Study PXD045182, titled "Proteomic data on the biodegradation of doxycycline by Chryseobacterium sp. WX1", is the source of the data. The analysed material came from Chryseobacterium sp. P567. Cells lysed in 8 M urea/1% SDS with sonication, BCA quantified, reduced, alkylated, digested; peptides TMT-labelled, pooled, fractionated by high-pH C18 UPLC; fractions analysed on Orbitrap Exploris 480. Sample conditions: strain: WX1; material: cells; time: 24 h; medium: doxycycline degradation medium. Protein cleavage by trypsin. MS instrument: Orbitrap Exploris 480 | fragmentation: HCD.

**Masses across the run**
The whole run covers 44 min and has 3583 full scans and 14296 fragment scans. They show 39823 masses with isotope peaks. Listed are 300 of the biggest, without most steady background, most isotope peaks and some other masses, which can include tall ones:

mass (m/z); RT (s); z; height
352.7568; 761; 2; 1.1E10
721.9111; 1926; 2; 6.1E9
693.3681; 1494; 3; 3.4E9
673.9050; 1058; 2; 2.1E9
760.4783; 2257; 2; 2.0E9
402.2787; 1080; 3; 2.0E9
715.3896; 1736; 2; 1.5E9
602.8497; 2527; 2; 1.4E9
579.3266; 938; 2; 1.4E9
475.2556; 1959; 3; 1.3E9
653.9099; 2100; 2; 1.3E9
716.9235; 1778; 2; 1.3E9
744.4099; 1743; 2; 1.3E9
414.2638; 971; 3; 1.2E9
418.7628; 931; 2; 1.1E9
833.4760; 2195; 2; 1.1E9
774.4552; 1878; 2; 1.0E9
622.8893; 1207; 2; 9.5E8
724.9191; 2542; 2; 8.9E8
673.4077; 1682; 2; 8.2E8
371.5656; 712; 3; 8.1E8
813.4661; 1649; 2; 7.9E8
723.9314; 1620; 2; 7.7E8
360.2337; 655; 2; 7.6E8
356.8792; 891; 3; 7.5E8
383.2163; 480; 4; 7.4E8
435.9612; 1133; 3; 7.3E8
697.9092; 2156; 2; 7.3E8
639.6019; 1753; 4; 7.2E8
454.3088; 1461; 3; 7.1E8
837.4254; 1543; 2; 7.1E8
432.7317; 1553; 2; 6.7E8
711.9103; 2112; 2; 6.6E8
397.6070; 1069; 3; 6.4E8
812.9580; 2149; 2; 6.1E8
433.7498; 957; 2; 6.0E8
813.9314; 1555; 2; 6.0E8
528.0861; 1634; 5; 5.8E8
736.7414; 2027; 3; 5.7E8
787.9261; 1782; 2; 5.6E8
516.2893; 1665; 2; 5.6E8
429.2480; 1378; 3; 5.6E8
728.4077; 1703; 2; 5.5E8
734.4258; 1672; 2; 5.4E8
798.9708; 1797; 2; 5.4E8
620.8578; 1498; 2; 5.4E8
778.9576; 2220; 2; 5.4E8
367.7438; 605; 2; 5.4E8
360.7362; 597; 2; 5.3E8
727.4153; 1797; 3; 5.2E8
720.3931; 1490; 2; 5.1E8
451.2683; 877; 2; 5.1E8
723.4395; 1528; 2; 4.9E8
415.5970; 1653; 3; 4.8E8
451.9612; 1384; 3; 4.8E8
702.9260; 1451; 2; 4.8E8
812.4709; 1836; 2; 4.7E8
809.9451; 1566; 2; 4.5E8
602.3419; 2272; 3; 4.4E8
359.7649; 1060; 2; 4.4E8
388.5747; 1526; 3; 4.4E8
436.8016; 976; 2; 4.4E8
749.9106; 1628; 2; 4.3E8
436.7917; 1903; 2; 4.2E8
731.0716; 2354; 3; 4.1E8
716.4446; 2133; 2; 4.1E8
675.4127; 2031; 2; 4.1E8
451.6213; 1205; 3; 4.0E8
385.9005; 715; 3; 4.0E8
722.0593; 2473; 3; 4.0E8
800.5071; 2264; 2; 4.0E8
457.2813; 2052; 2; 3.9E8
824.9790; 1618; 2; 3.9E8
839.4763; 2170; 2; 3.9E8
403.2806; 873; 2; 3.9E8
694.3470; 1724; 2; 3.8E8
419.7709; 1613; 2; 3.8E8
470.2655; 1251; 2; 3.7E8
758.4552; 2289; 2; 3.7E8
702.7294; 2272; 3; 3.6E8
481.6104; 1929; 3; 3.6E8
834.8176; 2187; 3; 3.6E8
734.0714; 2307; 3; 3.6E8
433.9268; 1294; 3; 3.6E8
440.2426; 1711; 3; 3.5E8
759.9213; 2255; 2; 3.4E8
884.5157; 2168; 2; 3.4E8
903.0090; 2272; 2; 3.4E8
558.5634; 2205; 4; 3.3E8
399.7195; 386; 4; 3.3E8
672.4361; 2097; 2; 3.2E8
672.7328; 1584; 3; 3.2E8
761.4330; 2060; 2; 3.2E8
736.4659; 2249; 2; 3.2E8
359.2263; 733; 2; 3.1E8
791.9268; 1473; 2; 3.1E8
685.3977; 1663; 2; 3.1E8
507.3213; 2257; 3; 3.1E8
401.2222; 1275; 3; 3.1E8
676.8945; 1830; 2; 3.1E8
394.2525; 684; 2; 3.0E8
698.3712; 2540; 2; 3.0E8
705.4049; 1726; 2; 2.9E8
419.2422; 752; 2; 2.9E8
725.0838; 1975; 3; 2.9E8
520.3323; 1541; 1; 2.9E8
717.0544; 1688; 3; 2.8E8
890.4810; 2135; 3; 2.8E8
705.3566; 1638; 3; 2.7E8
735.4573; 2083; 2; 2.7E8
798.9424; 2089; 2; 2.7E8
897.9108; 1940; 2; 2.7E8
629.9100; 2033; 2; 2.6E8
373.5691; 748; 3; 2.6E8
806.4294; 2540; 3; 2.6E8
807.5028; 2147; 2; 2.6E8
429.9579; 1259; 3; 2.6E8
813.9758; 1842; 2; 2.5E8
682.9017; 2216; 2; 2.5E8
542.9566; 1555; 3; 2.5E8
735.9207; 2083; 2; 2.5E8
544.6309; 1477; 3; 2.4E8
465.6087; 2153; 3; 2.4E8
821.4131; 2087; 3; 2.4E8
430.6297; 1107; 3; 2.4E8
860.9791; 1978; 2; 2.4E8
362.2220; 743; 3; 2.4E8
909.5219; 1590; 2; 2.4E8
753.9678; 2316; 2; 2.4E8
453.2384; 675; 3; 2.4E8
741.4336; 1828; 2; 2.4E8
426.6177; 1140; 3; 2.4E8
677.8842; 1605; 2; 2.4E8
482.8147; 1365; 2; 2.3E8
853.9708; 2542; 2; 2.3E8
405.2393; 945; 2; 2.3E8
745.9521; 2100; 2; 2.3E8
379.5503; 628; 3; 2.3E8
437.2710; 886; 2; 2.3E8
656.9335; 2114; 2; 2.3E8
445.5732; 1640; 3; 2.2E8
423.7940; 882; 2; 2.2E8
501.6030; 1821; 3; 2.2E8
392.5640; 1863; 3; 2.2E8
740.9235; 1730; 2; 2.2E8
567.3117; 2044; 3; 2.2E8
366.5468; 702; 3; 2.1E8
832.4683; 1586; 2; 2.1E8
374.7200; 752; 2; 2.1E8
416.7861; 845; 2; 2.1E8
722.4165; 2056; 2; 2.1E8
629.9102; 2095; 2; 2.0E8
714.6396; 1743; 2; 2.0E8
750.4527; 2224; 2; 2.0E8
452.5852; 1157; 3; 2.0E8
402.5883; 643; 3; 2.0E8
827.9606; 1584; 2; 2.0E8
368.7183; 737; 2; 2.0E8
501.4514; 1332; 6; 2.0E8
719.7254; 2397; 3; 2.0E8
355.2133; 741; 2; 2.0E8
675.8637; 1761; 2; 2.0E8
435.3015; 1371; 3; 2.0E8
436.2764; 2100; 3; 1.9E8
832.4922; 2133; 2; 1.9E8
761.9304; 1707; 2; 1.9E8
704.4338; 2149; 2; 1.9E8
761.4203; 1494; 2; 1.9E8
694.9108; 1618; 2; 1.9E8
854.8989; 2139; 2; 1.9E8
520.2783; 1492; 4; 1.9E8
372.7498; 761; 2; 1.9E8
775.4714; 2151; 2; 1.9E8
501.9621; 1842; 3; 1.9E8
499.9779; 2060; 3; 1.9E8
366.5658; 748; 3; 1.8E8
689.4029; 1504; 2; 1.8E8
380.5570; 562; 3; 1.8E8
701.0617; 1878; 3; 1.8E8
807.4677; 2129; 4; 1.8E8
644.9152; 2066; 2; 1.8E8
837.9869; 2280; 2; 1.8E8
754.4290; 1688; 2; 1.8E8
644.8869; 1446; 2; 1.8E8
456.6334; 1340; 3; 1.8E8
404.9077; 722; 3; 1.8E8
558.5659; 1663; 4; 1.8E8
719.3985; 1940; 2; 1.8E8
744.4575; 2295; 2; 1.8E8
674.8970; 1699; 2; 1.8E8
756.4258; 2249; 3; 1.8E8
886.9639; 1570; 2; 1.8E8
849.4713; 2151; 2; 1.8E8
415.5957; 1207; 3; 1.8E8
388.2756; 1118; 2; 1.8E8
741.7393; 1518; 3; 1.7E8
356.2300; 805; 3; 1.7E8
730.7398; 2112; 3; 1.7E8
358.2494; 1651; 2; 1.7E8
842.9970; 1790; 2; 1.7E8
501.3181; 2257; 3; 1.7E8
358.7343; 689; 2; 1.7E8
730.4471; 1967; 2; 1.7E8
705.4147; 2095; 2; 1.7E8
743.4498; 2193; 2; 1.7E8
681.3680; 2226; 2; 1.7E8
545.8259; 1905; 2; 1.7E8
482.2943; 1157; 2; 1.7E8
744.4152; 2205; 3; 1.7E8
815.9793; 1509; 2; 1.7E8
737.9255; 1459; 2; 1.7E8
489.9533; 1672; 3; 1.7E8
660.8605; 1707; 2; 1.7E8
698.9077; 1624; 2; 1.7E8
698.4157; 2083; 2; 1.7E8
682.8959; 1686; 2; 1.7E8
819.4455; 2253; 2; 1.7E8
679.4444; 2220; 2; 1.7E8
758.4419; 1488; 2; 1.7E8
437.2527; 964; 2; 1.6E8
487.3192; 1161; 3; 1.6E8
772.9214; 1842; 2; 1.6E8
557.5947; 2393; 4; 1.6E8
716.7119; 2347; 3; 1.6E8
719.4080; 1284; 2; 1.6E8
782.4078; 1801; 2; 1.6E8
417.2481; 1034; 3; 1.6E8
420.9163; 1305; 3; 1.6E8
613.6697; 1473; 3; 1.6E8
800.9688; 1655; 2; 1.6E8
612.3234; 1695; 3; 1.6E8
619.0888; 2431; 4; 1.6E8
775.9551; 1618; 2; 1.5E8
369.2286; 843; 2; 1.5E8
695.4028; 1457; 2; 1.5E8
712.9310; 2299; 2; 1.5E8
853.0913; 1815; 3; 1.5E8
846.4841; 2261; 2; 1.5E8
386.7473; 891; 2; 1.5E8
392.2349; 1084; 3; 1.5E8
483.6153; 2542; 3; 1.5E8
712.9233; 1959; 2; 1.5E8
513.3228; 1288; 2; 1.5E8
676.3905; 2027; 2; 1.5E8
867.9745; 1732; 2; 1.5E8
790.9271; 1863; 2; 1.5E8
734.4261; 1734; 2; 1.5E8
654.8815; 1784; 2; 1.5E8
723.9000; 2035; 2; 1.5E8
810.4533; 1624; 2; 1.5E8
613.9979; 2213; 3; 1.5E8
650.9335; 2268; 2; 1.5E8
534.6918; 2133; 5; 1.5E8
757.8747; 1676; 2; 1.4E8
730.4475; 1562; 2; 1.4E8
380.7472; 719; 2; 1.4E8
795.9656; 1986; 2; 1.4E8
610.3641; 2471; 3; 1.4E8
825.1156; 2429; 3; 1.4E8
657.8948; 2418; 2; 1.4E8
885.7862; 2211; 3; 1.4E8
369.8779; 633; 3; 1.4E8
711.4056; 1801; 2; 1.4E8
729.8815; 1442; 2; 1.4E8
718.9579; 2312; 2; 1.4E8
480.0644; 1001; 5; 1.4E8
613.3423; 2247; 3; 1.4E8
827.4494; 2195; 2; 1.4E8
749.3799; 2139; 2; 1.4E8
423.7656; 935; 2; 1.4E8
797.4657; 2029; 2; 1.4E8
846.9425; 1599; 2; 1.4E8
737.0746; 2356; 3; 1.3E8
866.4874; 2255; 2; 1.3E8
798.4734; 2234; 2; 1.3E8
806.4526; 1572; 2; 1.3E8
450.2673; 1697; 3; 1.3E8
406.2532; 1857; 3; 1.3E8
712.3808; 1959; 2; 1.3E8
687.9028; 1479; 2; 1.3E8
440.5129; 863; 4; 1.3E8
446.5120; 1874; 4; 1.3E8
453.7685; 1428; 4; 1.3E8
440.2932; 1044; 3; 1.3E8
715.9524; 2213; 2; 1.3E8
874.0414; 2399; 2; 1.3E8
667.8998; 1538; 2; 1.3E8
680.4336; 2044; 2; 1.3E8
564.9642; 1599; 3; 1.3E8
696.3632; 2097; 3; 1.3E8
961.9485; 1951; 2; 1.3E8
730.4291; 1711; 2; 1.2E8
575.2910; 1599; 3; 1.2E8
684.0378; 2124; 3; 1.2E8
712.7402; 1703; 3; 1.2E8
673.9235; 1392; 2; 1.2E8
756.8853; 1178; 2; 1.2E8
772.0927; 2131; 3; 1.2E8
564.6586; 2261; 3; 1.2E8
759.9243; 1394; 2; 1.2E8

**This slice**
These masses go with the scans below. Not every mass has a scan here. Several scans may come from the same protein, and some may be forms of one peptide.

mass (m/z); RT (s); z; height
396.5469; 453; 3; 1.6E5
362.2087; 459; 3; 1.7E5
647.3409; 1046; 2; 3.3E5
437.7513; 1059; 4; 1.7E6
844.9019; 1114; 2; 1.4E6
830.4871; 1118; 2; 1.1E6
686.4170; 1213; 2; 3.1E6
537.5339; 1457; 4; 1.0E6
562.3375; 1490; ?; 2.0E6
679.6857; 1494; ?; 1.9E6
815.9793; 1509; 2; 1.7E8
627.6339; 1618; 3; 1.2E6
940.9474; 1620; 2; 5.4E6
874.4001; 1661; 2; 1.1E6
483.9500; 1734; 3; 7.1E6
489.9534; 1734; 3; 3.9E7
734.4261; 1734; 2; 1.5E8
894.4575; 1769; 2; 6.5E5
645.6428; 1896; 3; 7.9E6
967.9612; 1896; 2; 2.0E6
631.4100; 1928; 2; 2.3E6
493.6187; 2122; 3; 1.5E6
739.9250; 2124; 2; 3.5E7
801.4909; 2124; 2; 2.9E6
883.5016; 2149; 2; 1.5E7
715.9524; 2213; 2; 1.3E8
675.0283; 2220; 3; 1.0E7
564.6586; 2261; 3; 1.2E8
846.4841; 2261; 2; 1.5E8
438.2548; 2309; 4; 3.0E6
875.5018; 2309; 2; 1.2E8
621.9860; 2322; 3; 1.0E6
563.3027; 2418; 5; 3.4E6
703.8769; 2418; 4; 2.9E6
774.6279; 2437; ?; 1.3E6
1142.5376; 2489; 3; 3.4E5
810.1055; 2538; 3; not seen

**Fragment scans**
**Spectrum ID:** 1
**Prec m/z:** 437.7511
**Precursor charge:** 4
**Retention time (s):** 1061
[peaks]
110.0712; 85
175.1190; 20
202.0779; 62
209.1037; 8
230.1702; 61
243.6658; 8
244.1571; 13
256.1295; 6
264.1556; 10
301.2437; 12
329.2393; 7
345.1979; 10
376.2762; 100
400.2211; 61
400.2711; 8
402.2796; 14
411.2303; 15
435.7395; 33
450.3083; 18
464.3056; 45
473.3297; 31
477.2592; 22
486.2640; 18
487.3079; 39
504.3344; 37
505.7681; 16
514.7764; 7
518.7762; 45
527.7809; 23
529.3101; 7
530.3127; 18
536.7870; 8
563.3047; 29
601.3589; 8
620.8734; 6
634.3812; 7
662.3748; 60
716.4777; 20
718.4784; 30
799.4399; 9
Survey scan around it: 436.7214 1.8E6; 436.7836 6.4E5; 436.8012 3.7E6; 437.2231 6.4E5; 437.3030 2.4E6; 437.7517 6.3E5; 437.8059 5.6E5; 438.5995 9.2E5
Ion assignments: 376.2762 is y1 +K[TMT6plex], 504.3344 is y2 +Q, 563.3047 is b3 +[TMT6plex]-MTT, 662.3748 is b4 +V, 799.4399 is b5 +H, 400.2211 is b5²⁺, 435.7395 is b6²⁺ +A, 486.2640 is b7²⁺ +T, 536.7870 is b8²⁺ +T, 487.3079 is y2-NH3, 244.1571 is y2-NH3²⁺, 477.2592 is b7-H2O²⁺, 527.7809 is b8-H2O²⁺, 634.3812 is a4, 209.1037 is HA internal, 110.0712 is immonium H, 230.1702 is whole tag
Suggested sequence: [TMT6plex]-MTTVHATTATQK[TMT6plex] 99%

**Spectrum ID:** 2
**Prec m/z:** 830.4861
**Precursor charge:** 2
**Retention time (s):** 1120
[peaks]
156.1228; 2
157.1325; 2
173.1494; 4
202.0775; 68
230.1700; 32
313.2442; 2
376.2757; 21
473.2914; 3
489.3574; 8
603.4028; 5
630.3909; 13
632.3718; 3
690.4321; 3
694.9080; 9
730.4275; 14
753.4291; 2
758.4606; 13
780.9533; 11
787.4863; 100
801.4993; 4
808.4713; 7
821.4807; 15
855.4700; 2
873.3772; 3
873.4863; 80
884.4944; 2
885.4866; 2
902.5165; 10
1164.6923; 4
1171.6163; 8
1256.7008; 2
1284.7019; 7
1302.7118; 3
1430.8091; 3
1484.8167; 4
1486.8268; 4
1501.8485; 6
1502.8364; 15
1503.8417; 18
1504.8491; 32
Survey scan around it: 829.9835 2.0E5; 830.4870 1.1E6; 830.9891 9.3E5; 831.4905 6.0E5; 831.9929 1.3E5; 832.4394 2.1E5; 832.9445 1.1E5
Ion assignments: 376.2757 is y1 +K[TMT6plex], 489.3574 is y2 +L, 603.4028 is y3 +N, 690.4321 is y4 +S, 787.4863 is y5 +P, 902.5165 is y6 +D, 630.3909 is y7²⁺ +K[TMT6plex], 694.9080 is y8²⁺ +E, 730.4275 is y9²⁺ +A, 780.9533 is y10²⁺ +T, 758.4606 is b5, 873.4863 is b6 +D, 1171.6163 is b9 +PSN, 1284.7019 is b10 +L, 884.4944 is y6-H2O, 885.4866 is y6-NH3, 855.4700 is b6-H2O, 1256.7008 is a10, 821.4807 is parent-H2O²⁺, 473.2914 is K[TMT6plex]D internal, 230.1700 is whole tag
Suggested sequence: VTAEK[TMT6plex]DPSNLK[TMT6plex] 99%

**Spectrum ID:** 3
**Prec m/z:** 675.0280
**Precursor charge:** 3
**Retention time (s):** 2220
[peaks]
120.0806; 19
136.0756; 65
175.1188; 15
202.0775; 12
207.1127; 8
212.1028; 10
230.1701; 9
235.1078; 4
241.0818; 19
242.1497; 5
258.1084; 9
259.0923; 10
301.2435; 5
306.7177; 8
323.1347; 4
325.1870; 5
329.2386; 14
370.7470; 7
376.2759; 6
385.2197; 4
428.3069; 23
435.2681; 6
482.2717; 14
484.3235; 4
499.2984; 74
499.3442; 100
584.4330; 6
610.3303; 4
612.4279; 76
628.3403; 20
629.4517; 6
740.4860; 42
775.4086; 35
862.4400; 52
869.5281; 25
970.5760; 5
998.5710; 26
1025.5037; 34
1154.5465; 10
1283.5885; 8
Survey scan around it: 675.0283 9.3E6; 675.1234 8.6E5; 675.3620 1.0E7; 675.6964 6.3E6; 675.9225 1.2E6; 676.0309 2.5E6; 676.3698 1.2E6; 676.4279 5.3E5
Ion assignments: 175.1188 is y1 +R, 499.2984 is y4 +PNL, 628.3403 is y5 +E, 775.4086 is y6 +F, 862.4400 is y7 +S, 1025.5037 is y8 +Y, 1154.5465 is y9 +E, 1283.5885 is y10 +E, 329.2386 is b1 +[TMT6plex]-V, 428.3069 is b2 +V, 499.3442 is b3 +A, 612.4279 is b4 +L, 740.4860 is b5 +Q, 869.5281 is b6 +E, 998.5710 is b7 +E, 385.2197 is y3-NH3, 482.2717 is y4-NH3, 610.3303 is y5-H2O, 301.2435 is a1, 584.4330 is a4, 970.5760 is a7, 207.1127 is SF-CO internal, 212.1028 is PN internal, 235.1078 is SF internal, 241.0818 is EE-H2O internal, 242.1497 is LQ internal, 258.1084 is QE internal, 259.0923 is EE internal, 325.1870 is PNL internal, 120.0806 is immonium F, 136.0756 is immonium Y, 230.1701 is whole tag
Suggested sequence: [TMT6plex]-VVALQEEYSFEPNLR 99%

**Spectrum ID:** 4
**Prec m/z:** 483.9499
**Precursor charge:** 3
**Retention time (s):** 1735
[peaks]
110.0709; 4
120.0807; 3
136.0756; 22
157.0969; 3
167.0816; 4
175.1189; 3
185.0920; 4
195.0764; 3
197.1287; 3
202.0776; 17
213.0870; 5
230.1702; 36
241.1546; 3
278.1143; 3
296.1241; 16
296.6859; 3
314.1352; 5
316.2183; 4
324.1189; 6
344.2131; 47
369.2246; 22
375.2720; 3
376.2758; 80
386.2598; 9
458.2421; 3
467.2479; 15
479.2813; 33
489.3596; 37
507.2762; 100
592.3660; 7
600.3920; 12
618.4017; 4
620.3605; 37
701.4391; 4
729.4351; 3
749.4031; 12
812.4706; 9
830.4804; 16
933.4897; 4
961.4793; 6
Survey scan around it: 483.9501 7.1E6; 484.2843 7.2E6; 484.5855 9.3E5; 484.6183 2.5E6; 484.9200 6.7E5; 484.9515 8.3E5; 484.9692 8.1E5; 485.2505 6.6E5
Ion assignments: 376.2758 is y1 +K[TMT6plex], 489.3596 is y2 +I, 618.4017 is y3 +E, 701.4391 is y4 +T[Dehydrated], 830.4804 is y5 +E, 344.2131 is b1 +[TMT6plex]-N, 507.2762 is b2 +Y, 620.3605 is b3 +I, 749.4031 is b4 +E, 961.4793 is b6 +T[Dehydrated]E, 600.3920 is y3-H2O, 812.4706 is y5-H2O, 316.2183 is a1, 479.2813 is a2, 592.3660 is a3, 933.4897 is a6, 185.0920 is ET[Dehydrated]-CO internal, 195.0764 is ET[Dehydrated]-H2O internal, 213.0870 is ET[Dehydrated] internal, 136.0756 is immonium Y, 230.1702 is whole tag
Suggested sequence: [TMT6plex]-NYIET[Dehydrated]EIK[TMT6plex] 90%

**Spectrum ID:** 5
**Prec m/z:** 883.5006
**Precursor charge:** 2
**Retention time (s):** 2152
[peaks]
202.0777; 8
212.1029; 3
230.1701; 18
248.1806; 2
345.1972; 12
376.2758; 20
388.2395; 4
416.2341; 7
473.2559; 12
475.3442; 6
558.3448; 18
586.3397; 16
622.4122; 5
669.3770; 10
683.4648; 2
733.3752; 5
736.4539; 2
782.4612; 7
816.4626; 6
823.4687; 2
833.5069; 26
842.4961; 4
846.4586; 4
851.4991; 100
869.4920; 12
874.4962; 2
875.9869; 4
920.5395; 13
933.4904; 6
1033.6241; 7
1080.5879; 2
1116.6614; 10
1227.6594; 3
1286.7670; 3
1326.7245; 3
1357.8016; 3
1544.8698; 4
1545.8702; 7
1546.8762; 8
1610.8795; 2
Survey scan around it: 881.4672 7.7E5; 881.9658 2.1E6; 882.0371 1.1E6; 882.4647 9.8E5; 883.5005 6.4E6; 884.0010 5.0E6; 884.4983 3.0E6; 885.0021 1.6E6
Ion assignments: 376.2758 is y1 +K[TMT6plex], 475.3442 is y2 +V, 622.4122 is y3 +F, 736.4539 is y4 +N, 833.5069 is y5 +P, 920.5395 is y6 +S, 1033.6241 is y7 +L, 345.1972 is b1 +[TMT6plex]-D, 416.2341 is b2 +A, 473.2559 is b3 +G, 586.3397 is b4 +I, 733.3752 is b5 +M[Oxidation], 846.4586 is b6 +L, 933.4904 is b7 +S, 1116.6614 is y8-CH4SO, 1286.7670 is y10-CH4SO, 1357.8016 is y11-CH4SO, 669.3770 is b5-CH4SO, 782.4612 is b6-CH4SO, 869.4920 is b7-CH4SO, 1080.5879 is b9-CH4SO, 1227.6594 is b10-CH4SO, 1326.7245 is b11-CH4SO, 388.2395 is a2, 558.3448 is a4, 851.4991 is parent-CH4SO²⁺, 874.4962 is parent-H2O²⁺, 230.1701 is whole tag
Suggested sequence: [TMT6plex]-DAGIM[Oxidation]LSPNFVK[TMT6plex] 99%

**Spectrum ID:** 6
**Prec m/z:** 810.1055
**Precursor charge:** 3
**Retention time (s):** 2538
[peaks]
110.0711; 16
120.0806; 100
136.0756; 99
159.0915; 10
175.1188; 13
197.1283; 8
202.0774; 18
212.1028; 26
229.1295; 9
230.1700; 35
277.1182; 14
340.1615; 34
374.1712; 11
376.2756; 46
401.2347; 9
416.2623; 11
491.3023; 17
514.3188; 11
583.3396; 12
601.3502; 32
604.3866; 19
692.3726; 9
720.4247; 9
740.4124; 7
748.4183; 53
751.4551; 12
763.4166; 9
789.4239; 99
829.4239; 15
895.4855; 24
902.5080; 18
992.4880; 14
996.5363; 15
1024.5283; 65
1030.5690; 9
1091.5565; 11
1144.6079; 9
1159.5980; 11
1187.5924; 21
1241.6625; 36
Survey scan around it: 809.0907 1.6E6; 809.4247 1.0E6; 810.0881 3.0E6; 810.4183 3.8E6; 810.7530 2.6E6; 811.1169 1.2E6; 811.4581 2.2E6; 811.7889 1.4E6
Ion assignments: 376.2756 is y1 +K[TMT6plex], 491.3023 is y2 +D, 604.3866 is y3 +L, 751.4551 is y4 +F, 829.4239 is b6, 992.4880 is b7 +Y, 1091.5565 is b8 +V, 120.0806 is immonium F, 136.0756 is immonium Y, 230.1700 is whole tag
Suggested sequence: [TMT6plex]-NEIGADYVVESTGLFLDK[TMT6plex] 90%

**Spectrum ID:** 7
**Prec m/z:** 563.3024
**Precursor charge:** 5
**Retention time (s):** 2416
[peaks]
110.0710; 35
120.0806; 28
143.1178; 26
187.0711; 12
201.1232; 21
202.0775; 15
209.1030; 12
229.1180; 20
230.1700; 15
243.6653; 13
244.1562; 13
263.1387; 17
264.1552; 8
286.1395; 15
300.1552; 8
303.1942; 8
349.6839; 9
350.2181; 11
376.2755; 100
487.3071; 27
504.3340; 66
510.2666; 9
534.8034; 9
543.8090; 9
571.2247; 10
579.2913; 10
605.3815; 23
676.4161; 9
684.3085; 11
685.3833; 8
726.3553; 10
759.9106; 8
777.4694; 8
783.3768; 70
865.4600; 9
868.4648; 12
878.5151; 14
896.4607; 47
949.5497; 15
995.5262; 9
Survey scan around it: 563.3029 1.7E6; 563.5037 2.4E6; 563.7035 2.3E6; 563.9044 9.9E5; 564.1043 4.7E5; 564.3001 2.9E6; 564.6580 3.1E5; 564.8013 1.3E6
Ion assignments: 376.2755 is y1 +K[TMT6plex], 504.3340 is y2 +Q, 605.3815 is y3 +T, 303.1942 is y3²⁺, 676.4161 is y4 +A, 777.4694 is y5 +T, 878.5151 is y6 +T, 949.5497 is y7 +A, 543.8090 is y8²⁺ +H, 759.9106 is y12²⁺, 350.2181 is b3 +VIH, 579.2913 is b5 +DN, 726.3553 is b6 +F, 783.3768 is b7 +G, 896.4607 is b8 +I, 995.5262 is b9 +V, 487.3071 is y2-NH3, 244.1562 is y2-NH3²⁺, 534.8034 is y8-H2O²⁺, 685.3833 is y11-H2O²⁺, 868.4648 is a8, 187.0711 is EG internal, 201.1232 is TV internal, 209.1030 is HA internal, 229.1180 is VE internal, 286.1395 is VEG internal, 300.1552 is EGL internal, 110.0710 is immonium H, 120.0806 is immonium F, 230.1700 is whole tag
Suggested sequence: VIHDNFGIVEGLMTTVHATTATQK[TMT6plex] 99%

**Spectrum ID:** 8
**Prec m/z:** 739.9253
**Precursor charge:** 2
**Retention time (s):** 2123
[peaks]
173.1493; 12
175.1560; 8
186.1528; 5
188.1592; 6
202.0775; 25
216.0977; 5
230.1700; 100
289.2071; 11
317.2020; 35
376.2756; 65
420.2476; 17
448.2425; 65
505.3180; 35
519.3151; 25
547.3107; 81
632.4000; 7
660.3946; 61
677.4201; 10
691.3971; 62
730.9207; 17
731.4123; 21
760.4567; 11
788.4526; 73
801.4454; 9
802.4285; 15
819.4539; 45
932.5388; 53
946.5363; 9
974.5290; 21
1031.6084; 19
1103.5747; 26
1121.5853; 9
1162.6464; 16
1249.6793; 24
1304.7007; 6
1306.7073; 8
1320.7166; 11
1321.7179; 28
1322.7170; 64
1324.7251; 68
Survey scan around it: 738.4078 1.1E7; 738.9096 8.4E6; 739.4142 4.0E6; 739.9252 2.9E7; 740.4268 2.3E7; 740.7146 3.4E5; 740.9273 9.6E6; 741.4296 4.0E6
Ion assignments: 376.2756 is y1 +K[TMT6plex], 505.3180 is y2 +E, 691.3971 is y3 +W, 819.4539 is y4 +Q, 932.5388 is y5 +L, 1031.6084 is y6 +V, 1162.6464 is y7 +M, 317.2020 is b1 +[TMT6plex]-S, 448.2425 is b2 +M, 547.3107 is b3 +V, 660.3946 is b4 +L, 788.4526 is b5 +Q, 974.5290 is b6 +W, 1103.5747 is b7 +E, 801.4454 is y4-H2O, 802.4285 is y4-NH3, 289.2071 is a1, 420.2476 is a2, 519.3151 is a3, 632.4000 is a4, 760.4567 is a5, 946.5363 is a6, 730.9207 is parent-H2O²⁺, 731.4123 is parent-NH3²⁺, 230.1700 is whole tag
Suggested sequence: [TMT6plex]-SMVLQWEK[TMT6plex] 99%

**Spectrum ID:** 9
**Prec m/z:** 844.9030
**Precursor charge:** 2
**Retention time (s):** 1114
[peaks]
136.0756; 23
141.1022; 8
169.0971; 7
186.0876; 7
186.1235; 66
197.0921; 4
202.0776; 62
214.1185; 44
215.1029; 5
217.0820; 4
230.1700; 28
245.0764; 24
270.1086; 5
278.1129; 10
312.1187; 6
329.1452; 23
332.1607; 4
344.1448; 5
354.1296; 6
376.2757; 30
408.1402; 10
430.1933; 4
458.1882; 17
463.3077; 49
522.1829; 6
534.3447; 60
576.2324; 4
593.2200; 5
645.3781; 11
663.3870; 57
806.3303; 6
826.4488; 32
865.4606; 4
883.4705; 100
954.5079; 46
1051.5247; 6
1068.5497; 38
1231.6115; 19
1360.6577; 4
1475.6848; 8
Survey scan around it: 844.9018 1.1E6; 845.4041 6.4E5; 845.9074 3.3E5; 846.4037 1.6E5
Ion assignments: 376.2757 is y1 +K[TMT6plex], 463.3077 is y2 +S, 534.3447 is y3 +A, 663.3870 is y4 +E, 826.4488 is y5 +Y, 883.4705 is y6 +G, 954.5079 is y7 +A, 1068.5497 is y8 +N, 1231.6115 is y9 +Y, 1360.6577 is y10 +E, 1475.6848 is y11 +D, 214.1185 is b2 +NV, 329.1452 is b3 +D, 458.1882 is b4 +E, 806.3303 is b7 +YNA, 645.3781 is y4-H2O, 865.4606 is y6-H2O, 1051.5247 is y8-NH3, 197.0921 is b2-NH3, 312.1187 is b3-NH3, 186.1235 is a2, 430.1933 is a4, 186.0876 is NA internal, 215.1029 is VD internal, 217.0820 is DE-CO internal, 245.0764 is DE internal, 278.1129 is YN internal, 344.1448 is VDE internal, 408.1402 is DEY internal, 522.1829 is DEYN internal, 136.0756 is immonium Y, 230.1700 is whole tag
Suggested sequence: NVDEYNAGYEASK[TMT6plex] 99%

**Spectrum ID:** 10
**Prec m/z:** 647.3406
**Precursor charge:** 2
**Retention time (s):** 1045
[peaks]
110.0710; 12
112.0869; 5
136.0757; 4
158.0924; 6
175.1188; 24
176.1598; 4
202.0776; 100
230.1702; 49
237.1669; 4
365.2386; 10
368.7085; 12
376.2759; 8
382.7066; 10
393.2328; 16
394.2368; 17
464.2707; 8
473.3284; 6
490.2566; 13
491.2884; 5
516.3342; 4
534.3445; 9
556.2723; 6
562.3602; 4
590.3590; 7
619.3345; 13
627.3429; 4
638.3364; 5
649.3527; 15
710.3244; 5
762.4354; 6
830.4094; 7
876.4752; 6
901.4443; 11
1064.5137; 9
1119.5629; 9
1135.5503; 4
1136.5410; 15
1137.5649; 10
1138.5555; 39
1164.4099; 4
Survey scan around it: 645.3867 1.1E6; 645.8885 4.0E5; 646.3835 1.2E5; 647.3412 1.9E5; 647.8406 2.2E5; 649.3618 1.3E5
Ion assignments: 175.1188 is y1 +R, 830.4094 is y8, 901.4443 is y9 +A, 393.2328 is b1 +[TMT6plex]-Y, 464.2707 is b2 +A, 649.3527 is b4 +GQ, 762.4354 is b5 +L, 876.4752 is b6 +N, 1119.5629 is b9 +AGD, 158.0924 is y1-NH3, 365.2386 is a1, 638.3364 is parent-H2O²⁺, 112.0869 is immonium R-NH3, 136.0757 is immonium Y, 230.1702 is whole tag
Suggested sequence: [TMT6plex]-YAGQLNAGDR 99%

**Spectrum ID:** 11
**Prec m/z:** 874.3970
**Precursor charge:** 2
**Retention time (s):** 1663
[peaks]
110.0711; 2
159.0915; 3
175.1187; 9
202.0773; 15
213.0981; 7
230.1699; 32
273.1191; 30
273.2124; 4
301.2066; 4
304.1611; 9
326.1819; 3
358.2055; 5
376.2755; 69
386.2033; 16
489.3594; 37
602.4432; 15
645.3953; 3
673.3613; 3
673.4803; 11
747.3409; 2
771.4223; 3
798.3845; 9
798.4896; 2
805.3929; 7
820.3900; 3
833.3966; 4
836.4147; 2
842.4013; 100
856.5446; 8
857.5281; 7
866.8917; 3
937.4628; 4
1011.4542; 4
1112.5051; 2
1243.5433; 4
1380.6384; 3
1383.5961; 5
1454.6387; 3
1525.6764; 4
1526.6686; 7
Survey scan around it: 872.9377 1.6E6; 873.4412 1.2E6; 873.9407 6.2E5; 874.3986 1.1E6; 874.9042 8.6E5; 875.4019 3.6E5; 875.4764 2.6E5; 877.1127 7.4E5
Ion assignments: 175.1187 is y1 +R, 304.1611 is y2 +E, 747.3409 is y6, 1011.4542 is y8 +YT, 1112.5051 is y9 +T, 1243.5433 is y10 +M, 301.2066 is b1 +[TMT6plex]-A, 1383.5961 is y12-CH4SO, 836.4147 is b6-CH4SO, 937.4628 is b7-CH4SO, 1380.6384 is b11-CH4SO, 273.2124 is a1, 842.4013 is parent-CH4SO²⁺, 159.0915 is immonium W, 230.1699 is whole tag
Suggested sequence: [TMT6plex]-AGM[Oxidation]MTYTWAGEER 85%

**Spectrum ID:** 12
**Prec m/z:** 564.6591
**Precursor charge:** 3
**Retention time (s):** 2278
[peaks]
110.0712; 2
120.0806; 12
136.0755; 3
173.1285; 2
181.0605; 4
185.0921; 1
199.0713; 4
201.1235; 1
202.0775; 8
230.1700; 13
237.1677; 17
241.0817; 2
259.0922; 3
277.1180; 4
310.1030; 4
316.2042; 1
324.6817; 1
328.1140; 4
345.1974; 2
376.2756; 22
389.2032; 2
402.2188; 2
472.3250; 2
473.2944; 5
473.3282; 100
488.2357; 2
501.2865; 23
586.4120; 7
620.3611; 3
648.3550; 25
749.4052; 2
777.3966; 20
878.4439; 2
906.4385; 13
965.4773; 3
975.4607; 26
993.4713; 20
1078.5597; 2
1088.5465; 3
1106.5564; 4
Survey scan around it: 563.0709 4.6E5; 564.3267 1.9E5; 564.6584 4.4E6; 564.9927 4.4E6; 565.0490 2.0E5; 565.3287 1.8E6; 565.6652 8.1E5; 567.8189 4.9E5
Ion assignments: 376.2756 is y1 +K[TMT6plex], 473.3282 is y2 +P, 237.1677 is y2²⁺, 586.4120 is y3 +L, 345.1974 is b1 +[TMT6plex]-D, 402.2188 is b2 +G, 501.2865 is b3 +V, 648.3550 is b4 +F, 777.3966 is b5 +E, 906.4385 is b6 +E, 993.4713 is b7 +S, 1106.5564 is b8 +L, 975.4607 is b7-H2O, 1088.5465 is b8-H2O, 473.2944 is a3, 620.3611 is a4, 749.4052 is a5, 878.4439 is a6, 965.4773 is a7, 1078.5597 is a8, 173.1285 is SL-CO internal, 201.1235 is SL internal, 241.0817 is EE-H2O internal, 259.0922 is EE internal, 277.1180 is FE internal, 120.0806 is immonium F, 230.1700 is whole tag
Suggested sequence: [TMT6plex]-DGVFEESLLPK[TMT6plex] 99%

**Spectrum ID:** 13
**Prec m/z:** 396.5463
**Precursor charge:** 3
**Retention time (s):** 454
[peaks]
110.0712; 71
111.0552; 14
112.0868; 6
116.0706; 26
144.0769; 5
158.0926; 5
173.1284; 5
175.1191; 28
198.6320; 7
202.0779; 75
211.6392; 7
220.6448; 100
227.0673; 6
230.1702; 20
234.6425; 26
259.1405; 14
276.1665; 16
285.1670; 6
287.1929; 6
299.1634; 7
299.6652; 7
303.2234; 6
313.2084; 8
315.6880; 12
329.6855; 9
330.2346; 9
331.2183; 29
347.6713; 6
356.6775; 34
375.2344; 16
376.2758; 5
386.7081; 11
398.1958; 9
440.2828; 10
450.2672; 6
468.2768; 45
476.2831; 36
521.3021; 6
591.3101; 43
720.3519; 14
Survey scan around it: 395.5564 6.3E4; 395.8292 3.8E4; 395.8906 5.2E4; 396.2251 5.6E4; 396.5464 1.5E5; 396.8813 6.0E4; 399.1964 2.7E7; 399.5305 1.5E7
Ion assignments: 175.1191 is y1 +R, 276.1665 is y2 +T, 375.2344 is y3 +V, 476.2831 is y4 +T, 591.3101 is y5 +D, 720.3519 is y6 +E, 331.2183 is b1 +[TMT6plex]-T, 468.2768 is b2 +H, 234.6425 is b2²⁺, 299.1634 is b3²⁺ +E, 356.6775 is b4²⁺ +D, 158.0926 is y1-NH3, 259.1405 is y2-NH3, 450.2672 is b2-H2O, 347.6713 is b4-H2O²⁺, 398.1958 is b5-H2O²⁺, 303.2234 is a1, 440.2828 is a2, 110.0712 is immonium H, 112.0868 is immonium R-NH3, 230.1702 is whole tag
Suggested sequence: [TMT6plex]-THEDTVTR 99%

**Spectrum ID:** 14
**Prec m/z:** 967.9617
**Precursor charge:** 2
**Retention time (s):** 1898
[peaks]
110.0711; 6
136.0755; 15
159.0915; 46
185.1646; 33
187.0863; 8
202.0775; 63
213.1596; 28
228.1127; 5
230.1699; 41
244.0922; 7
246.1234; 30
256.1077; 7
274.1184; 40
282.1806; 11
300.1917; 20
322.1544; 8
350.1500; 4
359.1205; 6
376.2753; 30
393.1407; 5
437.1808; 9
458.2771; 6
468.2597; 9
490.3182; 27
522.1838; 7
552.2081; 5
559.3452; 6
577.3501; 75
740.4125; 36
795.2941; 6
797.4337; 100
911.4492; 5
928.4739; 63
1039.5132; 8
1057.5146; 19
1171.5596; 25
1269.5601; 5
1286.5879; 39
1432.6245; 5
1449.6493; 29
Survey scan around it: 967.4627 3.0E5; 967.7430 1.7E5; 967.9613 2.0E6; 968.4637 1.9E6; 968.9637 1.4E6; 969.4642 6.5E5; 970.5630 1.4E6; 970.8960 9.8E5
Ion assignments: 376.2753 is y1 +K[TMT6plex], 490.3182 is y2 +N, 577.3501 is y3 +S, 740.4125 is y4 +Y, 797.4337 is y5 +G, 928.4739 is y6 +M, 1057.5146 is y7 +E, 1171.5596 is y8 +N, 1286.5879 is y9 +D, 1449.6493 is y10 +Y, 213.1596 is b2 +LV, 300.1917 is b3 +S, 559.3452 is y3-H2O, 911.4492 is y6-NH3, 1039.5132 is y7-H2O, 1269.5601 is y9-NH3, 1432.6245 is y10-NH3, 282.1806 is b3-H2O, 468.2597 is b4-H2O, 185.1646 is a2, 244.0922 is NE internal, 246.1234 is SW-CO internal, 256.1077 is SW-H2O internal, 274.1184 is SW internal, 322.1544 is WY-CO internal, 350.1500 is WY internal, 359.1205 is DNE internal, 393.1407 is YDN internal, 437.1808 is SWY internal, 522.1838 is YDNE internal, 552.2081 is SWYD internal, 136.0755 is immonium Y, 159.0915 is immonium W, 230.1699 is whole tag
Suggested sequence: LVSWYDNEMGYSNK[TMT6plex] 99%

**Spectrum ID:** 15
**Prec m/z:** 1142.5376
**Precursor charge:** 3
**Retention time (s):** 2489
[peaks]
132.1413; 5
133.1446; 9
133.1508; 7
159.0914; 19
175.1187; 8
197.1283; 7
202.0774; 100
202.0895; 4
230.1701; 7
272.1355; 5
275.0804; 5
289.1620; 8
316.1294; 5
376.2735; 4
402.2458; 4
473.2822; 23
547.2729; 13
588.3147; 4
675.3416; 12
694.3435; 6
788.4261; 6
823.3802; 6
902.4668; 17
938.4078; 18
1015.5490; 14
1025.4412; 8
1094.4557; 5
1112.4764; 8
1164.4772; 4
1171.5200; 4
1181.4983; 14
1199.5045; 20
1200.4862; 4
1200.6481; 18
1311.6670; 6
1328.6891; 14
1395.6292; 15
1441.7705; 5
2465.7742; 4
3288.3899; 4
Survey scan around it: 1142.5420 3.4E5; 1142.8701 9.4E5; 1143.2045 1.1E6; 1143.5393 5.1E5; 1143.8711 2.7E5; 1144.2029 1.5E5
Ion assignments: 175.1187 is y1 +R, 547.2729 is b3 +[TMT6plex]-MAD, 694.3435 is b4 +F, 823.3802 is b5 +E, 938.4078 is b6 +D, 1025.4412 is b7 +S, 1112.4764 is b8 +S, 1199.5045 is b9 +S, 1094.4557 is b8-H2O, 1181.4983 is b9-H2O, 159.0914 is immonium W, 230.1701 is whole tag
Suggested sequence: [TMT6plex]-MADFEDSSSPTWENC[Carbamidomethyl]IQGQVNLADAVRR 90%

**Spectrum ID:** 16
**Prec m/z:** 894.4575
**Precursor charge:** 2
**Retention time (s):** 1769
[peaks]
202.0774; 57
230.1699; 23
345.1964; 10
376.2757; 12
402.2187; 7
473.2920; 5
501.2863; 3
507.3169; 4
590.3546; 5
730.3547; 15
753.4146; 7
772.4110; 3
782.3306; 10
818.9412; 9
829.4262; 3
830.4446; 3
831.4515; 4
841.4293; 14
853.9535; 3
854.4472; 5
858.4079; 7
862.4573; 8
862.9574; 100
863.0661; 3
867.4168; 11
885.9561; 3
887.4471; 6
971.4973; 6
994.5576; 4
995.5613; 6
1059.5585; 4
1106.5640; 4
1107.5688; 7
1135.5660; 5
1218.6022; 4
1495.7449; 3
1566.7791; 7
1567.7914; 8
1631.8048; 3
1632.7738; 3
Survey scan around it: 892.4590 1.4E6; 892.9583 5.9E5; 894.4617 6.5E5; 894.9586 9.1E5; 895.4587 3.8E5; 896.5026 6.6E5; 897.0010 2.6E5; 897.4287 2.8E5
Ion assignments: 376.2757 is y1 +K[TMT6plex], 507.3169 is y2 +M, 345.1964 is b1 +[TMT6plex]-D, 402.2187 is b2 +G, 501.2863 is b3 +V, 730.3547 is b5 +ND, 858.4079 is b6 +Q, 971.4973 is b7 +I, 590.3546 is y3-CH4SO, 753.4146 is y4-CH4SO, 994.5576 is y6-CH4SO, 473.2920 is a3, 862.4573 is parent-CH4SO²⁺, 230.1699 is whole tag
Suggested sequence: [TMT6plex]-DGVNDQIYM[Oxidation]MK[TMT6plex] 98%

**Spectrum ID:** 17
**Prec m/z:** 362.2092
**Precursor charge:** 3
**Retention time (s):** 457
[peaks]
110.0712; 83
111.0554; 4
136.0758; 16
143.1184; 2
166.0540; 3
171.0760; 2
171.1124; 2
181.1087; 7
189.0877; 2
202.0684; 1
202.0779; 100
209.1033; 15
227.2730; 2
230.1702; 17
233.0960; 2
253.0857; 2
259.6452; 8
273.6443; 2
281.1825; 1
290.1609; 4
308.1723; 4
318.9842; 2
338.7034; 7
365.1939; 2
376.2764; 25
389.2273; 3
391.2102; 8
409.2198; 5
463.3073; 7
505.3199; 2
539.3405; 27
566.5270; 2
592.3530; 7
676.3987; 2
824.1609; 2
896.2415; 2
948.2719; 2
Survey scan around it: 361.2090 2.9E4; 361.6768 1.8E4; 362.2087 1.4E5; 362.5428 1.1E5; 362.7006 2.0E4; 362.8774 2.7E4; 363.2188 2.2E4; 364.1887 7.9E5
Ion assignments: 376.2764 is y1 +K[TMT6plex], 539.3405 is y2 +Y, 676.3987 is y3 +H, 338.7034 is y3²⁺, 389.2273 is y4²⁺ +T, 209.1033 is b2 +HA, 308.1723 is b3 +V, 409.2198 is b4 +T, 273.6443 is b5²⁺ +H, 290.1609 is b3-H2O, 391.2102 is b4-H2O, 181.1087 is a2, 143.1184 is AV-CO internal, 171.1124 is AV internal, 110.0712 is immonium H, 136.0758 is immonium Y, 230.1702 is whole tag
Suggested sequence: HAVTHYK[TMT6plex] 98%

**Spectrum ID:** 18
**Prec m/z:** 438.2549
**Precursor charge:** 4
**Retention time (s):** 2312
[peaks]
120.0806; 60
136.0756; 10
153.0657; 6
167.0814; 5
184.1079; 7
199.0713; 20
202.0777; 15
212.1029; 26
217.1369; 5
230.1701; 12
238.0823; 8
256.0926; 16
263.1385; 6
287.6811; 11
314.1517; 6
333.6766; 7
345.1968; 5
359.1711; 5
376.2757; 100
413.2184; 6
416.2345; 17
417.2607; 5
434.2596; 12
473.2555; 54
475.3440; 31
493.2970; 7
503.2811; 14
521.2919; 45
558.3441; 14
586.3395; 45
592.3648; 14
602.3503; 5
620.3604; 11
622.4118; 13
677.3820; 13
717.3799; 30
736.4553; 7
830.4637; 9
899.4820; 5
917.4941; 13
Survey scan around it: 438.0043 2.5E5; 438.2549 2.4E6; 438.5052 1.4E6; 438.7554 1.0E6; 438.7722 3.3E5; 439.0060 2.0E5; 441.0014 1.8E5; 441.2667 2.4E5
Against scan 5, the neutral mass is about 16.00 Da lighter. Recurring here: scan 5's b1, b2, b3, b4, y1, y2, y3 and y4. Moved by the same mass: scan 5's b5 to 717.3799, b6 to 830.4637, b7 to 917.4941.
Ion assignments: 376.2757 is y1 +K[TMT6plex], 475.3440 is y2 +V, 622.4118 is y3 +F, 736.4553 is y4 +N, 417.2607 is y5²⁺ +P, 345.1968 is b1 +[TMT6plex]-D, 416.2345 is b2 +A, 473.2555 is b3 +G, 586.3395 is b4 +I, 717.3799 is b5 +M, 830.4637 is b6 +L, 917.4941 is b7 +S, 899.4820 is b7-H2O, 558.3441 is a4, 184.1079 is PN-CO internal, 212.1029 is PN internal, 359.1711 is PNF internal, 120.0806 is immonium F, 230.1701 is whole tag
Suggested sequence: [TMT6plex]-DAGIMLSPNFVK[TMT6plex] 99%

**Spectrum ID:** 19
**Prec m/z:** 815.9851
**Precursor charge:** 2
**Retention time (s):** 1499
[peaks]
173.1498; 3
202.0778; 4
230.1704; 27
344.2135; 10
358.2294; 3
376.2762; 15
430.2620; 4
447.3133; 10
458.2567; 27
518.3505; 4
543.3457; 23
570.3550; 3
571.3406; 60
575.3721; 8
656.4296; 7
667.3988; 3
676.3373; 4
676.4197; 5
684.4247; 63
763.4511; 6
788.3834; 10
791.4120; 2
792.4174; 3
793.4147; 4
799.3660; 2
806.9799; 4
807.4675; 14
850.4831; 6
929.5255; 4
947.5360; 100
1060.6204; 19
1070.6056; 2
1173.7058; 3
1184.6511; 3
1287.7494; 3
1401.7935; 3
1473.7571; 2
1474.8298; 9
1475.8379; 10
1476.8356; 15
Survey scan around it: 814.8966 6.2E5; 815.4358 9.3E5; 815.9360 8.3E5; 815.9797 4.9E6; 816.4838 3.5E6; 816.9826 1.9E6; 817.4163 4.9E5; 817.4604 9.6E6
Ion assignments: 376.2762 is y1 +K[TMT6plex], 447.3133 is y2 +A, 518.3505 is y3 +A, 575.3721 is y4 +G, 676.4197 is y5 +T, 763.4511 is y6 +S, 850.4831 is y7 +S, 947.5360 is y8 +P, 1060.6204 is y9 +I, 1173.7058 is y10 +I, 1287.7494 is y11 +N, 344.2135 is b1 +[TMT6plex]-N, 458.2567 is b2 +N, 571.3406 is b3 +I, 684.4247 is b4 +I, 1184.6511 is b10, 929.5255 is y8-H2O, 667.3988 is b4-NH3, 430.2620 is a2, 543.3457 is a3, 656.4296 is a4, 806.9799 is parent-H2O²⁺, 807.4675 is parent-NH3²⁺, 230.1704 is whole tag
Suggested sequence: [TMT6plex]-NNIIPSSTGAAK[TMT6plex] 90%

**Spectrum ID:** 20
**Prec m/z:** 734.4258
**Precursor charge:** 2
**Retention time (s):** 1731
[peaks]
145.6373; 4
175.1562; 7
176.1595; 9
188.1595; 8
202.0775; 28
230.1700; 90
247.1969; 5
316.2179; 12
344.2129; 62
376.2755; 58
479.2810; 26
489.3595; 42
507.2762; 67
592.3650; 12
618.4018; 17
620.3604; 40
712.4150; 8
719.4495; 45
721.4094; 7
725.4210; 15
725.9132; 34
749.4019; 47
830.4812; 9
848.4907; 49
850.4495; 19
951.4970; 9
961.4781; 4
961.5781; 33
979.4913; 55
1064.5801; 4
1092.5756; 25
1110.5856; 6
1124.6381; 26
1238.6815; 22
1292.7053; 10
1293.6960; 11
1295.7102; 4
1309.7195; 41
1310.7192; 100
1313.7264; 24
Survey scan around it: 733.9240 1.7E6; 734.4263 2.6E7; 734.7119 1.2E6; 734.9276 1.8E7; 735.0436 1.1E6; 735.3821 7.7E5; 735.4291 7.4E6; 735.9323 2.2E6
Relative to scan 4, the neutral mass is about 18.01 Da heavier. Shared peaks include scan 4's b1, b2, b3, b4, y1, y2 and y3. Moved by the same mass: scan 4's b6 to 979.4913, y4 to 719.4495, y5 to 848.4907.
Ion assignments: 376.2755 is y1 +K[TMT6plex], 489.3595 is y2 +I, 618.4018 is y3 +E, 719.4495 is y4 +T, 848.4907 is y5 +E, 961.5781 is y6 +I, 1124.6381 is y7 +Y, 344.2129 is b1 +[TMT6plex]-N, 507.2762 is b2 +Y, 620.3604 is b3 +I, 749.4019 is b4 +E, 850.4495 is b5 +T, 979.4913 is b6 +E, 1092.5756 is b7 +I, 830.4812 is y5-H2O, 961.4781 is b6-H2O, 316.2179 is a1, 479.2810 is a2, 592.3650 is a3, 721.4094 is a4, 951.4970 is a6, 1064.5801 is a7, 725.4210 is parent-H2O²⁺, 725.9132 is parent-NH3²⁺, 230.1700 is whole tag
Suggested sequence: [TMT6plex]-NYIETEIK[TMT6plex] 99%

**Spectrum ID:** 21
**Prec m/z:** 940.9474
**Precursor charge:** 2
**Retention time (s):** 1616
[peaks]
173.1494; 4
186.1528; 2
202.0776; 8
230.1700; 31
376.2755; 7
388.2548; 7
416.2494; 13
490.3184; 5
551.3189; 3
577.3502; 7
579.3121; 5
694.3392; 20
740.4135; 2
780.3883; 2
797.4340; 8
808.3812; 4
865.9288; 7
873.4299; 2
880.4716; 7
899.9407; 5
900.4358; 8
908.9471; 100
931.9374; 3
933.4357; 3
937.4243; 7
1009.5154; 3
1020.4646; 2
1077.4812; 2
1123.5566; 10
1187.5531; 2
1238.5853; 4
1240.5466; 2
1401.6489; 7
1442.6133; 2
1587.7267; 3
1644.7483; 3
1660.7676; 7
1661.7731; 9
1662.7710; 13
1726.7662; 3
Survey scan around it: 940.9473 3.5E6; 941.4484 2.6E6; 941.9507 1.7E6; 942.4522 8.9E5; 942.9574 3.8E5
Against scan 14, the neutral mass is about 54.03 Da lighter. Recurring here: scan 14's y1, y2, y3, y4 and y5.
Ion assignments: 376.2755 is y1 +K[TMT6plex], 490.3184 is y2 +N, 577.3502 is y3 +S, 740.4135 is y4 +Y, 797.4340 is y5 +G, 1187.5531 is y8 +NEM[Oxidation], 416.2494 is b1 +[TMT6plex]-W, 579.3121 is b2 +Y, 694.3392 is b3 +D, 808.3812 is b4 +N, 937.4243 is b5 +E, 880.4716 is y6-CH4SO, 1009.5154 is y7-CH4SO, 1123.5566 is y8-CH4SO, 1238.5853 is y9-CH4SO, 1401.6489 is y10-CH4SO, 1020.4646 is b6-CH4SO, 1077.4812 is b7-CH4SO, 1240.5466 is b8-CH4SO, 388.2548 is a1, 551.3189 is a2, 780.3883 is a4, 908.9471 is parent-CH4SO²⁺, 931.9374 is parent-H2O²⁺, 230.1700 is whole tag
Suggested sequence: [TMT6plex]-WYDNEM[Oxidation]GYSNK[TMT6plex] 99%

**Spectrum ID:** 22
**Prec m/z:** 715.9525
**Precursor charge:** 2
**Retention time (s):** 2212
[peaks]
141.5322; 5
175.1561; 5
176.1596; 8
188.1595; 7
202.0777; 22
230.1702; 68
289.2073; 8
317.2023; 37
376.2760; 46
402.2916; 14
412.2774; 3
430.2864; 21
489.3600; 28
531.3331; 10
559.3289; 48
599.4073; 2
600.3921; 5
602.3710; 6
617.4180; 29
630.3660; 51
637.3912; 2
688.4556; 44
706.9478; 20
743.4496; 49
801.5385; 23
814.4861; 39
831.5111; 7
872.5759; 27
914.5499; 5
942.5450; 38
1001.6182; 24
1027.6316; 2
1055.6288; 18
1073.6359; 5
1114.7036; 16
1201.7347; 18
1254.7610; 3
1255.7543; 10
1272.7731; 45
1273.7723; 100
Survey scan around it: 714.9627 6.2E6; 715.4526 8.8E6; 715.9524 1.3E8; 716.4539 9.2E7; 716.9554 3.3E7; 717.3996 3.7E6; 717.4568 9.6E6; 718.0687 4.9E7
Ion assignments: 376.2760 is y1 +K[TMT6plex], 489.3600 is y2 +L, 617.4180 is y3 +Q, 688.4556 is y4 +A, 801.5385 is y5 +L, 872.5759 is y6 +A, 1001.6182 is y7 +E, 1114.7036 is y8 +I, 317.2023 is b1 +[TMT6plex]-S, 430.2864 is b2 +I, 559.3289 is b3 +E, 630.3660 is b4 +A, 743.4496 is b5 +L, 814.4861 is b6 +A, 942.5450 is b7 +Q, 1055.6288 is b8 +L, 599.4073 is y3-H2O, 600.3921 is y3-NH3, 412.2774 is b2-H2O, 289.2073 is a1, 402.2916 is a2, 531.3331 is a3, 602.3710 is a4, 914.5499 is a7, 1027.6316 is a8, 706.9478 is parent-H2O²⁺, 230.1702 is whole tag
Suggested sequence: [TMT6plex]-SIEALAQLK[TMT6plex] 99%

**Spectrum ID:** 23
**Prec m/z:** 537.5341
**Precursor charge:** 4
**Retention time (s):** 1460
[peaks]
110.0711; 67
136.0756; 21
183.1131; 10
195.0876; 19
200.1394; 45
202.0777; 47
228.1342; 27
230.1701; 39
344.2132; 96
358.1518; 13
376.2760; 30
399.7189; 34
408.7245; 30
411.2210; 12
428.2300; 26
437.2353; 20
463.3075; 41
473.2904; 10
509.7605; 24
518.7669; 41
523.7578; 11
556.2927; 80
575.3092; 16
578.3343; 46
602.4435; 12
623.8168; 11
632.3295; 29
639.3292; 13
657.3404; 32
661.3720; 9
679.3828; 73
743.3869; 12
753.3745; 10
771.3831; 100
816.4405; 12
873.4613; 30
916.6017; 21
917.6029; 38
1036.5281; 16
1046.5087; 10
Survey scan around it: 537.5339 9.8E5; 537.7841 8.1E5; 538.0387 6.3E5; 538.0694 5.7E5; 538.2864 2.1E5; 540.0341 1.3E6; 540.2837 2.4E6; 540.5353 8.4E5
Ion assignments: 376.2760 is y1 +K[TMT6plex], 463.3075 is y2 +S, 578.3343 is y3 +D, 679.3828 is y4 +T, 816.4405 is y5 +H, 408.7245 is y5²⁺, 873.4613 is y6 +G, 437.2353 is y6²⁺, 1036.5281 is y7 +Y, 518.7669 is y7²⁺, 575.3092 is y8²⁺ +I, 632.3295 is y9²⁺ +N, 344.2132 is b1 +[TMT6plex]-N, 556.2927 is b3 +PD, 657.3404 is b4 +T, 771.3831 is b5 +N, 661.3720 is y4-H2O, 399.7189 is y5-H2O²⁺, 428.2300 is y6-H2O²⁺, 509.7605 is y7-H2O²⁺, 623.8168 is y9-NH3²⁺, 639.3292 is b4-H2O, 753.3745 is b5-H2O, 743.3869 is a5, 195.0876 is GH internal, 200.1394 is NI-CO internal, 228.1342 is NI internal, 358.1518 is YGH internal, 110.0711 is immonium H, 136.0756 is immonium Y, 230.1701 is whole tag
Suggested sequence: [TMT6plex]-NPDTNINIYGHTDSK[TMT6plex] 99%

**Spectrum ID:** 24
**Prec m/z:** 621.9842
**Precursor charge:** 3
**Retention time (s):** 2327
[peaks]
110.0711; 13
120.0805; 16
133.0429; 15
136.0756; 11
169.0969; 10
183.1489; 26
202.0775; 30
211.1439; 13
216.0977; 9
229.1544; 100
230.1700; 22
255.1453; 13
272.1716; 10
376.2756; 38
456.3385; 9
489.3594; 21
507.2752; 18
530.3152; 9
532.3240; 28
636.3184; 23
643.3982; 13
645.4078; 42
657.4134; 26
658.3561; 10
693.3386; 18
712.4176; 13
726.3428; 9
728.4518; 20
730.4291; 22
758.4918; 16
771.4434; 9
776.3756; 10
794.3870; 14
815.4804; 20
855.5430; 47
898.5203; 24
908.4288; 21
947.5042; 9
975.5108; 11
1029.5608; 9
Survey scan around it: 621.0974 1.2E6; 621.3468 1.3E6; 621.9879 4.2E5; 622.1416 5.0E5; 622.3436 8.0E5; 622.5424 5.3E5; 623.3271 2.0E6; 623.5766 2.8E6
Ion assignments: 229.1544 is y2 +PL, 456.3385 is b2 +[TMT6plex]-IL, 657.4134 is b4 +SN, 728.4518 is b5 +A, 815.4804 is b6 +S, 975.5108 is b7 +C[Carbamidomethyl], 211.1439 is y2-H2O, 133.0429 is immonium C(cam), 230.1700 is whole tag
Suggested sequence: [TMT6plex]-ILSNASC[Carbamidomethyl]TTNC[Carbamidomethyl]LAPL 80%

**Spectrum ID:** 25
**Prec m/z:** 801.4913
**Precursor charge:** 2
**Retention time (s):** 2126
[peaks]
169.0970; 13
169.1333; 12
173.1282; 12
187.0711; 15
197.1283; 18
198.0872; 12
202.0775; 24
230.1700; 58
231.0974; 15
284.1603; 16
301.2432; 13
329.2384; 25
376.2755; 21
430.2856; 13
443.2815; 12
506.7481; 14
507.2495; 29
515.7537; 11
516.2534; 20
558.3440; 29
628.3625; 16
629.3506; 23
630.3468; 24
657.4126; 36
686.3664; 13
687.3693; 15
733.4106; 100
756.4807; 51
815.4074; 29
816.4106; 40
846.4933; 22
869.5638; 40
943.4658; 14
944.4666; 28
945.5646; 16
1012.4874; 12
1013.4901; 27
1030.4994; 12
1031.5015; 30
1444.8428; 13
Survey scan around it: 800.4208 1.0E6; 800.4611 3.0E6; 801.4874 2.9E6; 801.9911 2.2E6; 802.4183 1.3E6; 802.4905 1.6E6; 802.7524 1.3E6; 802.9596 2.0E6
Ion assignments: 376.2755 is y1 +K[TMT6plex], 733.4106 is y4 +PME, 846.4933 is y5 +I, 945.5646 is y6 +V, 329.2384 is b1 +[TMT6plex]-V, 430.2856 is b2 +T, 558.3440 is b3 +Q, 657.4126 is b4 +V, 756.4807 is b5 +V, 869.5638 is b6 +I, 628.3625 is y9-H2O²⁺, 301.2432 is a1, 230.1700 is whole tag
Suggested sequence: [TMT6plex]-VTQVVIPMEK[TMT6plex] 99%

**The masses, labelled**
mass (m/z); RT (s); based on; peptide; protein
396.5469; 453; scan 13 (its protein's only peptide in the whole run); [TMT6plex]-THEDTVTR; NifU family protein (A0A0N1KRZ3) (rests on one peptide)
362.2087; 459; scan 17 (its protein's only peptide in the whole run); HAVTHYK[TMT6plex]; Pseudouridine synthase (A0A411DTX6) (rests on one peptide)
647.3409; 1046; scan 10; [TMT6plex]-YAGQLNAGDR; Cytochrome c (A0A411DRL5)
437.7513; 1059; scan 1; [TMT6plex]-MTTVHATTATQK[TMT6plex]; gap
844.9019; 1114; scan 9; NVDEYNAGYEASK[TMT6plex]; Cytochrome c (A0A411DRL5)
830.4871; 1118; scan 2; VTAEK[TMT6plex]DPSNLK[TMT6plex]; gap
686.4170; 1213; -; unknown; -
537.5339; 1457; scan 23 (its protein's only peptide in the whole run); [TMT6plex]-NPDTNINIYGHTDSK[TMT6plex]; OmpA family protein (A0A1N7NAS6) (rests on one peptide)
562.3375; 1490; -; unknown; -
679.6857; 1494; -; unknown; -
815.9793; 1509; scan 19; [TMT6plex]-NNIIPSSTGAAK[TMT6plex]; gap
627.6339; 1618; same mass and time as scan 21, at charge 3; [TMT6plex]-WYDNEM[Oxidation]GYSNK[TMT6plex]; gap
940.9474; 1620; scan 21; [TMT6plex]-WYDNEM[Oxidation]GYSNK[TMT6plex]; gap
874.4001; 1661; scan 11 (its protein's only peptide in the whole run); [TMT6plex]-AGM[Oxidation]MTYTWAGEER; N-acetyltransferase (A0AAD0Z0P3) (rests on one peptide)
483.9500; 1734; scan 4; [TMT6plex]-NYIET[Dehydrated]EIK[TMT6plex]; nusG
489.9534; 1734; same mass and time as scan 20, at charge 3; [TMT6plex]-NYIETEIK[TMT6plex]; nusG
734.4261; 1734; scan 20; [TMT6plex]-NYIETEIK[TMT6plex]; nusG
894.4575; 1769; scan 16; [TMT6plex]-DGVNDQIYM[Oxidation]MK[TMT6plex]; DUF2723 domain-containing protein (A0A411DN68)
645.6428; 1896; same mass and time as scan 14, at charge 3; LVSWYDNEMGYSNK[TMT6plex]; gap
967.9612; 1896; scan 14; LVSWYDNEMGYSNK[TMT6plex]; gap
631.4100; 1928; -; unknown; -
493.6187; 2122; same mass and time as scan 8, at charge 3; [TMT6plex]-SMVLQWEK[TMT6plex]; aceB
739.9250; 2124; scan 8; [TMT6plex]-SMVLQWEK[TMT6plex]; aceB
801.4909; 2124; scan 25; [TMT6plex]-VTQVVIPMEK[TMT6plex]; nusG
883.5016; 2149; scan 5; [TMT6plex]-DAGIM[Oxidation]LSPNFVK[TMT6plex]; gap
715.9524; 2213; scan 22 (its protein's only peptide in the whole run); [TMT6plex]-SIEALAQLK[TMT6plex]; Phage-shock protein (A0A0N0IVF9) (rests on one peptide)
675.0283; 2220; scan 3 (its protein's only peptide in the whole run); [TMT6plex]-VVALQEEYSFEPNLR; trmH (rests on one peptide)
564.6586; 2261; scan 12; [TMT6plex]-DGVFEESLLPK[TMT6plex]; Cytochrome c (A0A411DRL5)
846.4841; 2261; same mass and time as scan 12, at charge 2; [TMT6plex]-DGVFEESLLPK[TMT6plex]; Cytochrome c (A0A411DRL5)
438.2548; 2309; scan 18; [TMT6plex]-DAGIMLSPNFVK[TMT6plex]; gap
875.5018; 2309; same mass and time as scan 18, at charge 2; [TMT6plex]-DAGIMLSPNFVK[TMT6plex]; gap
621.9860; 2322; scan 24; [TMT6plex]-ILSNASC[Carbamidomethyl]TTNC[Carbamidomethyl]LAPL (uncertain); gap, if the peptide is right
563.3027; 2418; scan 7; VIHDNFGIVEGLMTTVHATTATQK[TMT6plex]; gap
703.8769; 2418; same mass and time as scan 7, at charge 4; VIHDNFGIVEGLMTTVHATTATQK[TMT6plex]; gap
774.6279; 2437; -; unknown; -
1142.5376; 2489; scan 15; [TMT6plex]-MADFEDSSSPTWENC[Carbamidomethyl]IQGQVNLADAVRR; a variant or close relative of aceB
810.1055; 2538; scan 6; [TMT6plex]-NEIGADYVVESTGLFLDK[TMT6plex]; gap

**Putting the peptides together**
- Scans 1, 2, 5, 6, 7, 14, 18, 19 and 21: 8 peptides of Glyceraldehyde-3-phosphate dehydrogenase (gap, A0A411DKE2, Chryseobacterium indologenes). These scans cover residues 75-85, 87-104, 163-186, 204-215 and 298-323 of its 334 residues. Scan 24 may belong here too.
- Scans 4, 20 and 25: 2 peptides of Transcription termination/antitermination protein NusG (nusG, A0A0N0ZW52, Chryseobacterium indologenes). These scans cover residues 21-28 and 36-45 of its 180 residues.
- Scans 8 and 15: 2 peptides of Malate synthase (aceB, A0A411DK20, Chryseobacterium indologenes) or of its close relatives.
- Scans 9, 10 and 12: 3 peptides of Cytochrome c (EU348_18240, A0A411DRL5, Chryseobacterium indologenes). These scans cover residues 83-106 and 183-192 of its 229 residues.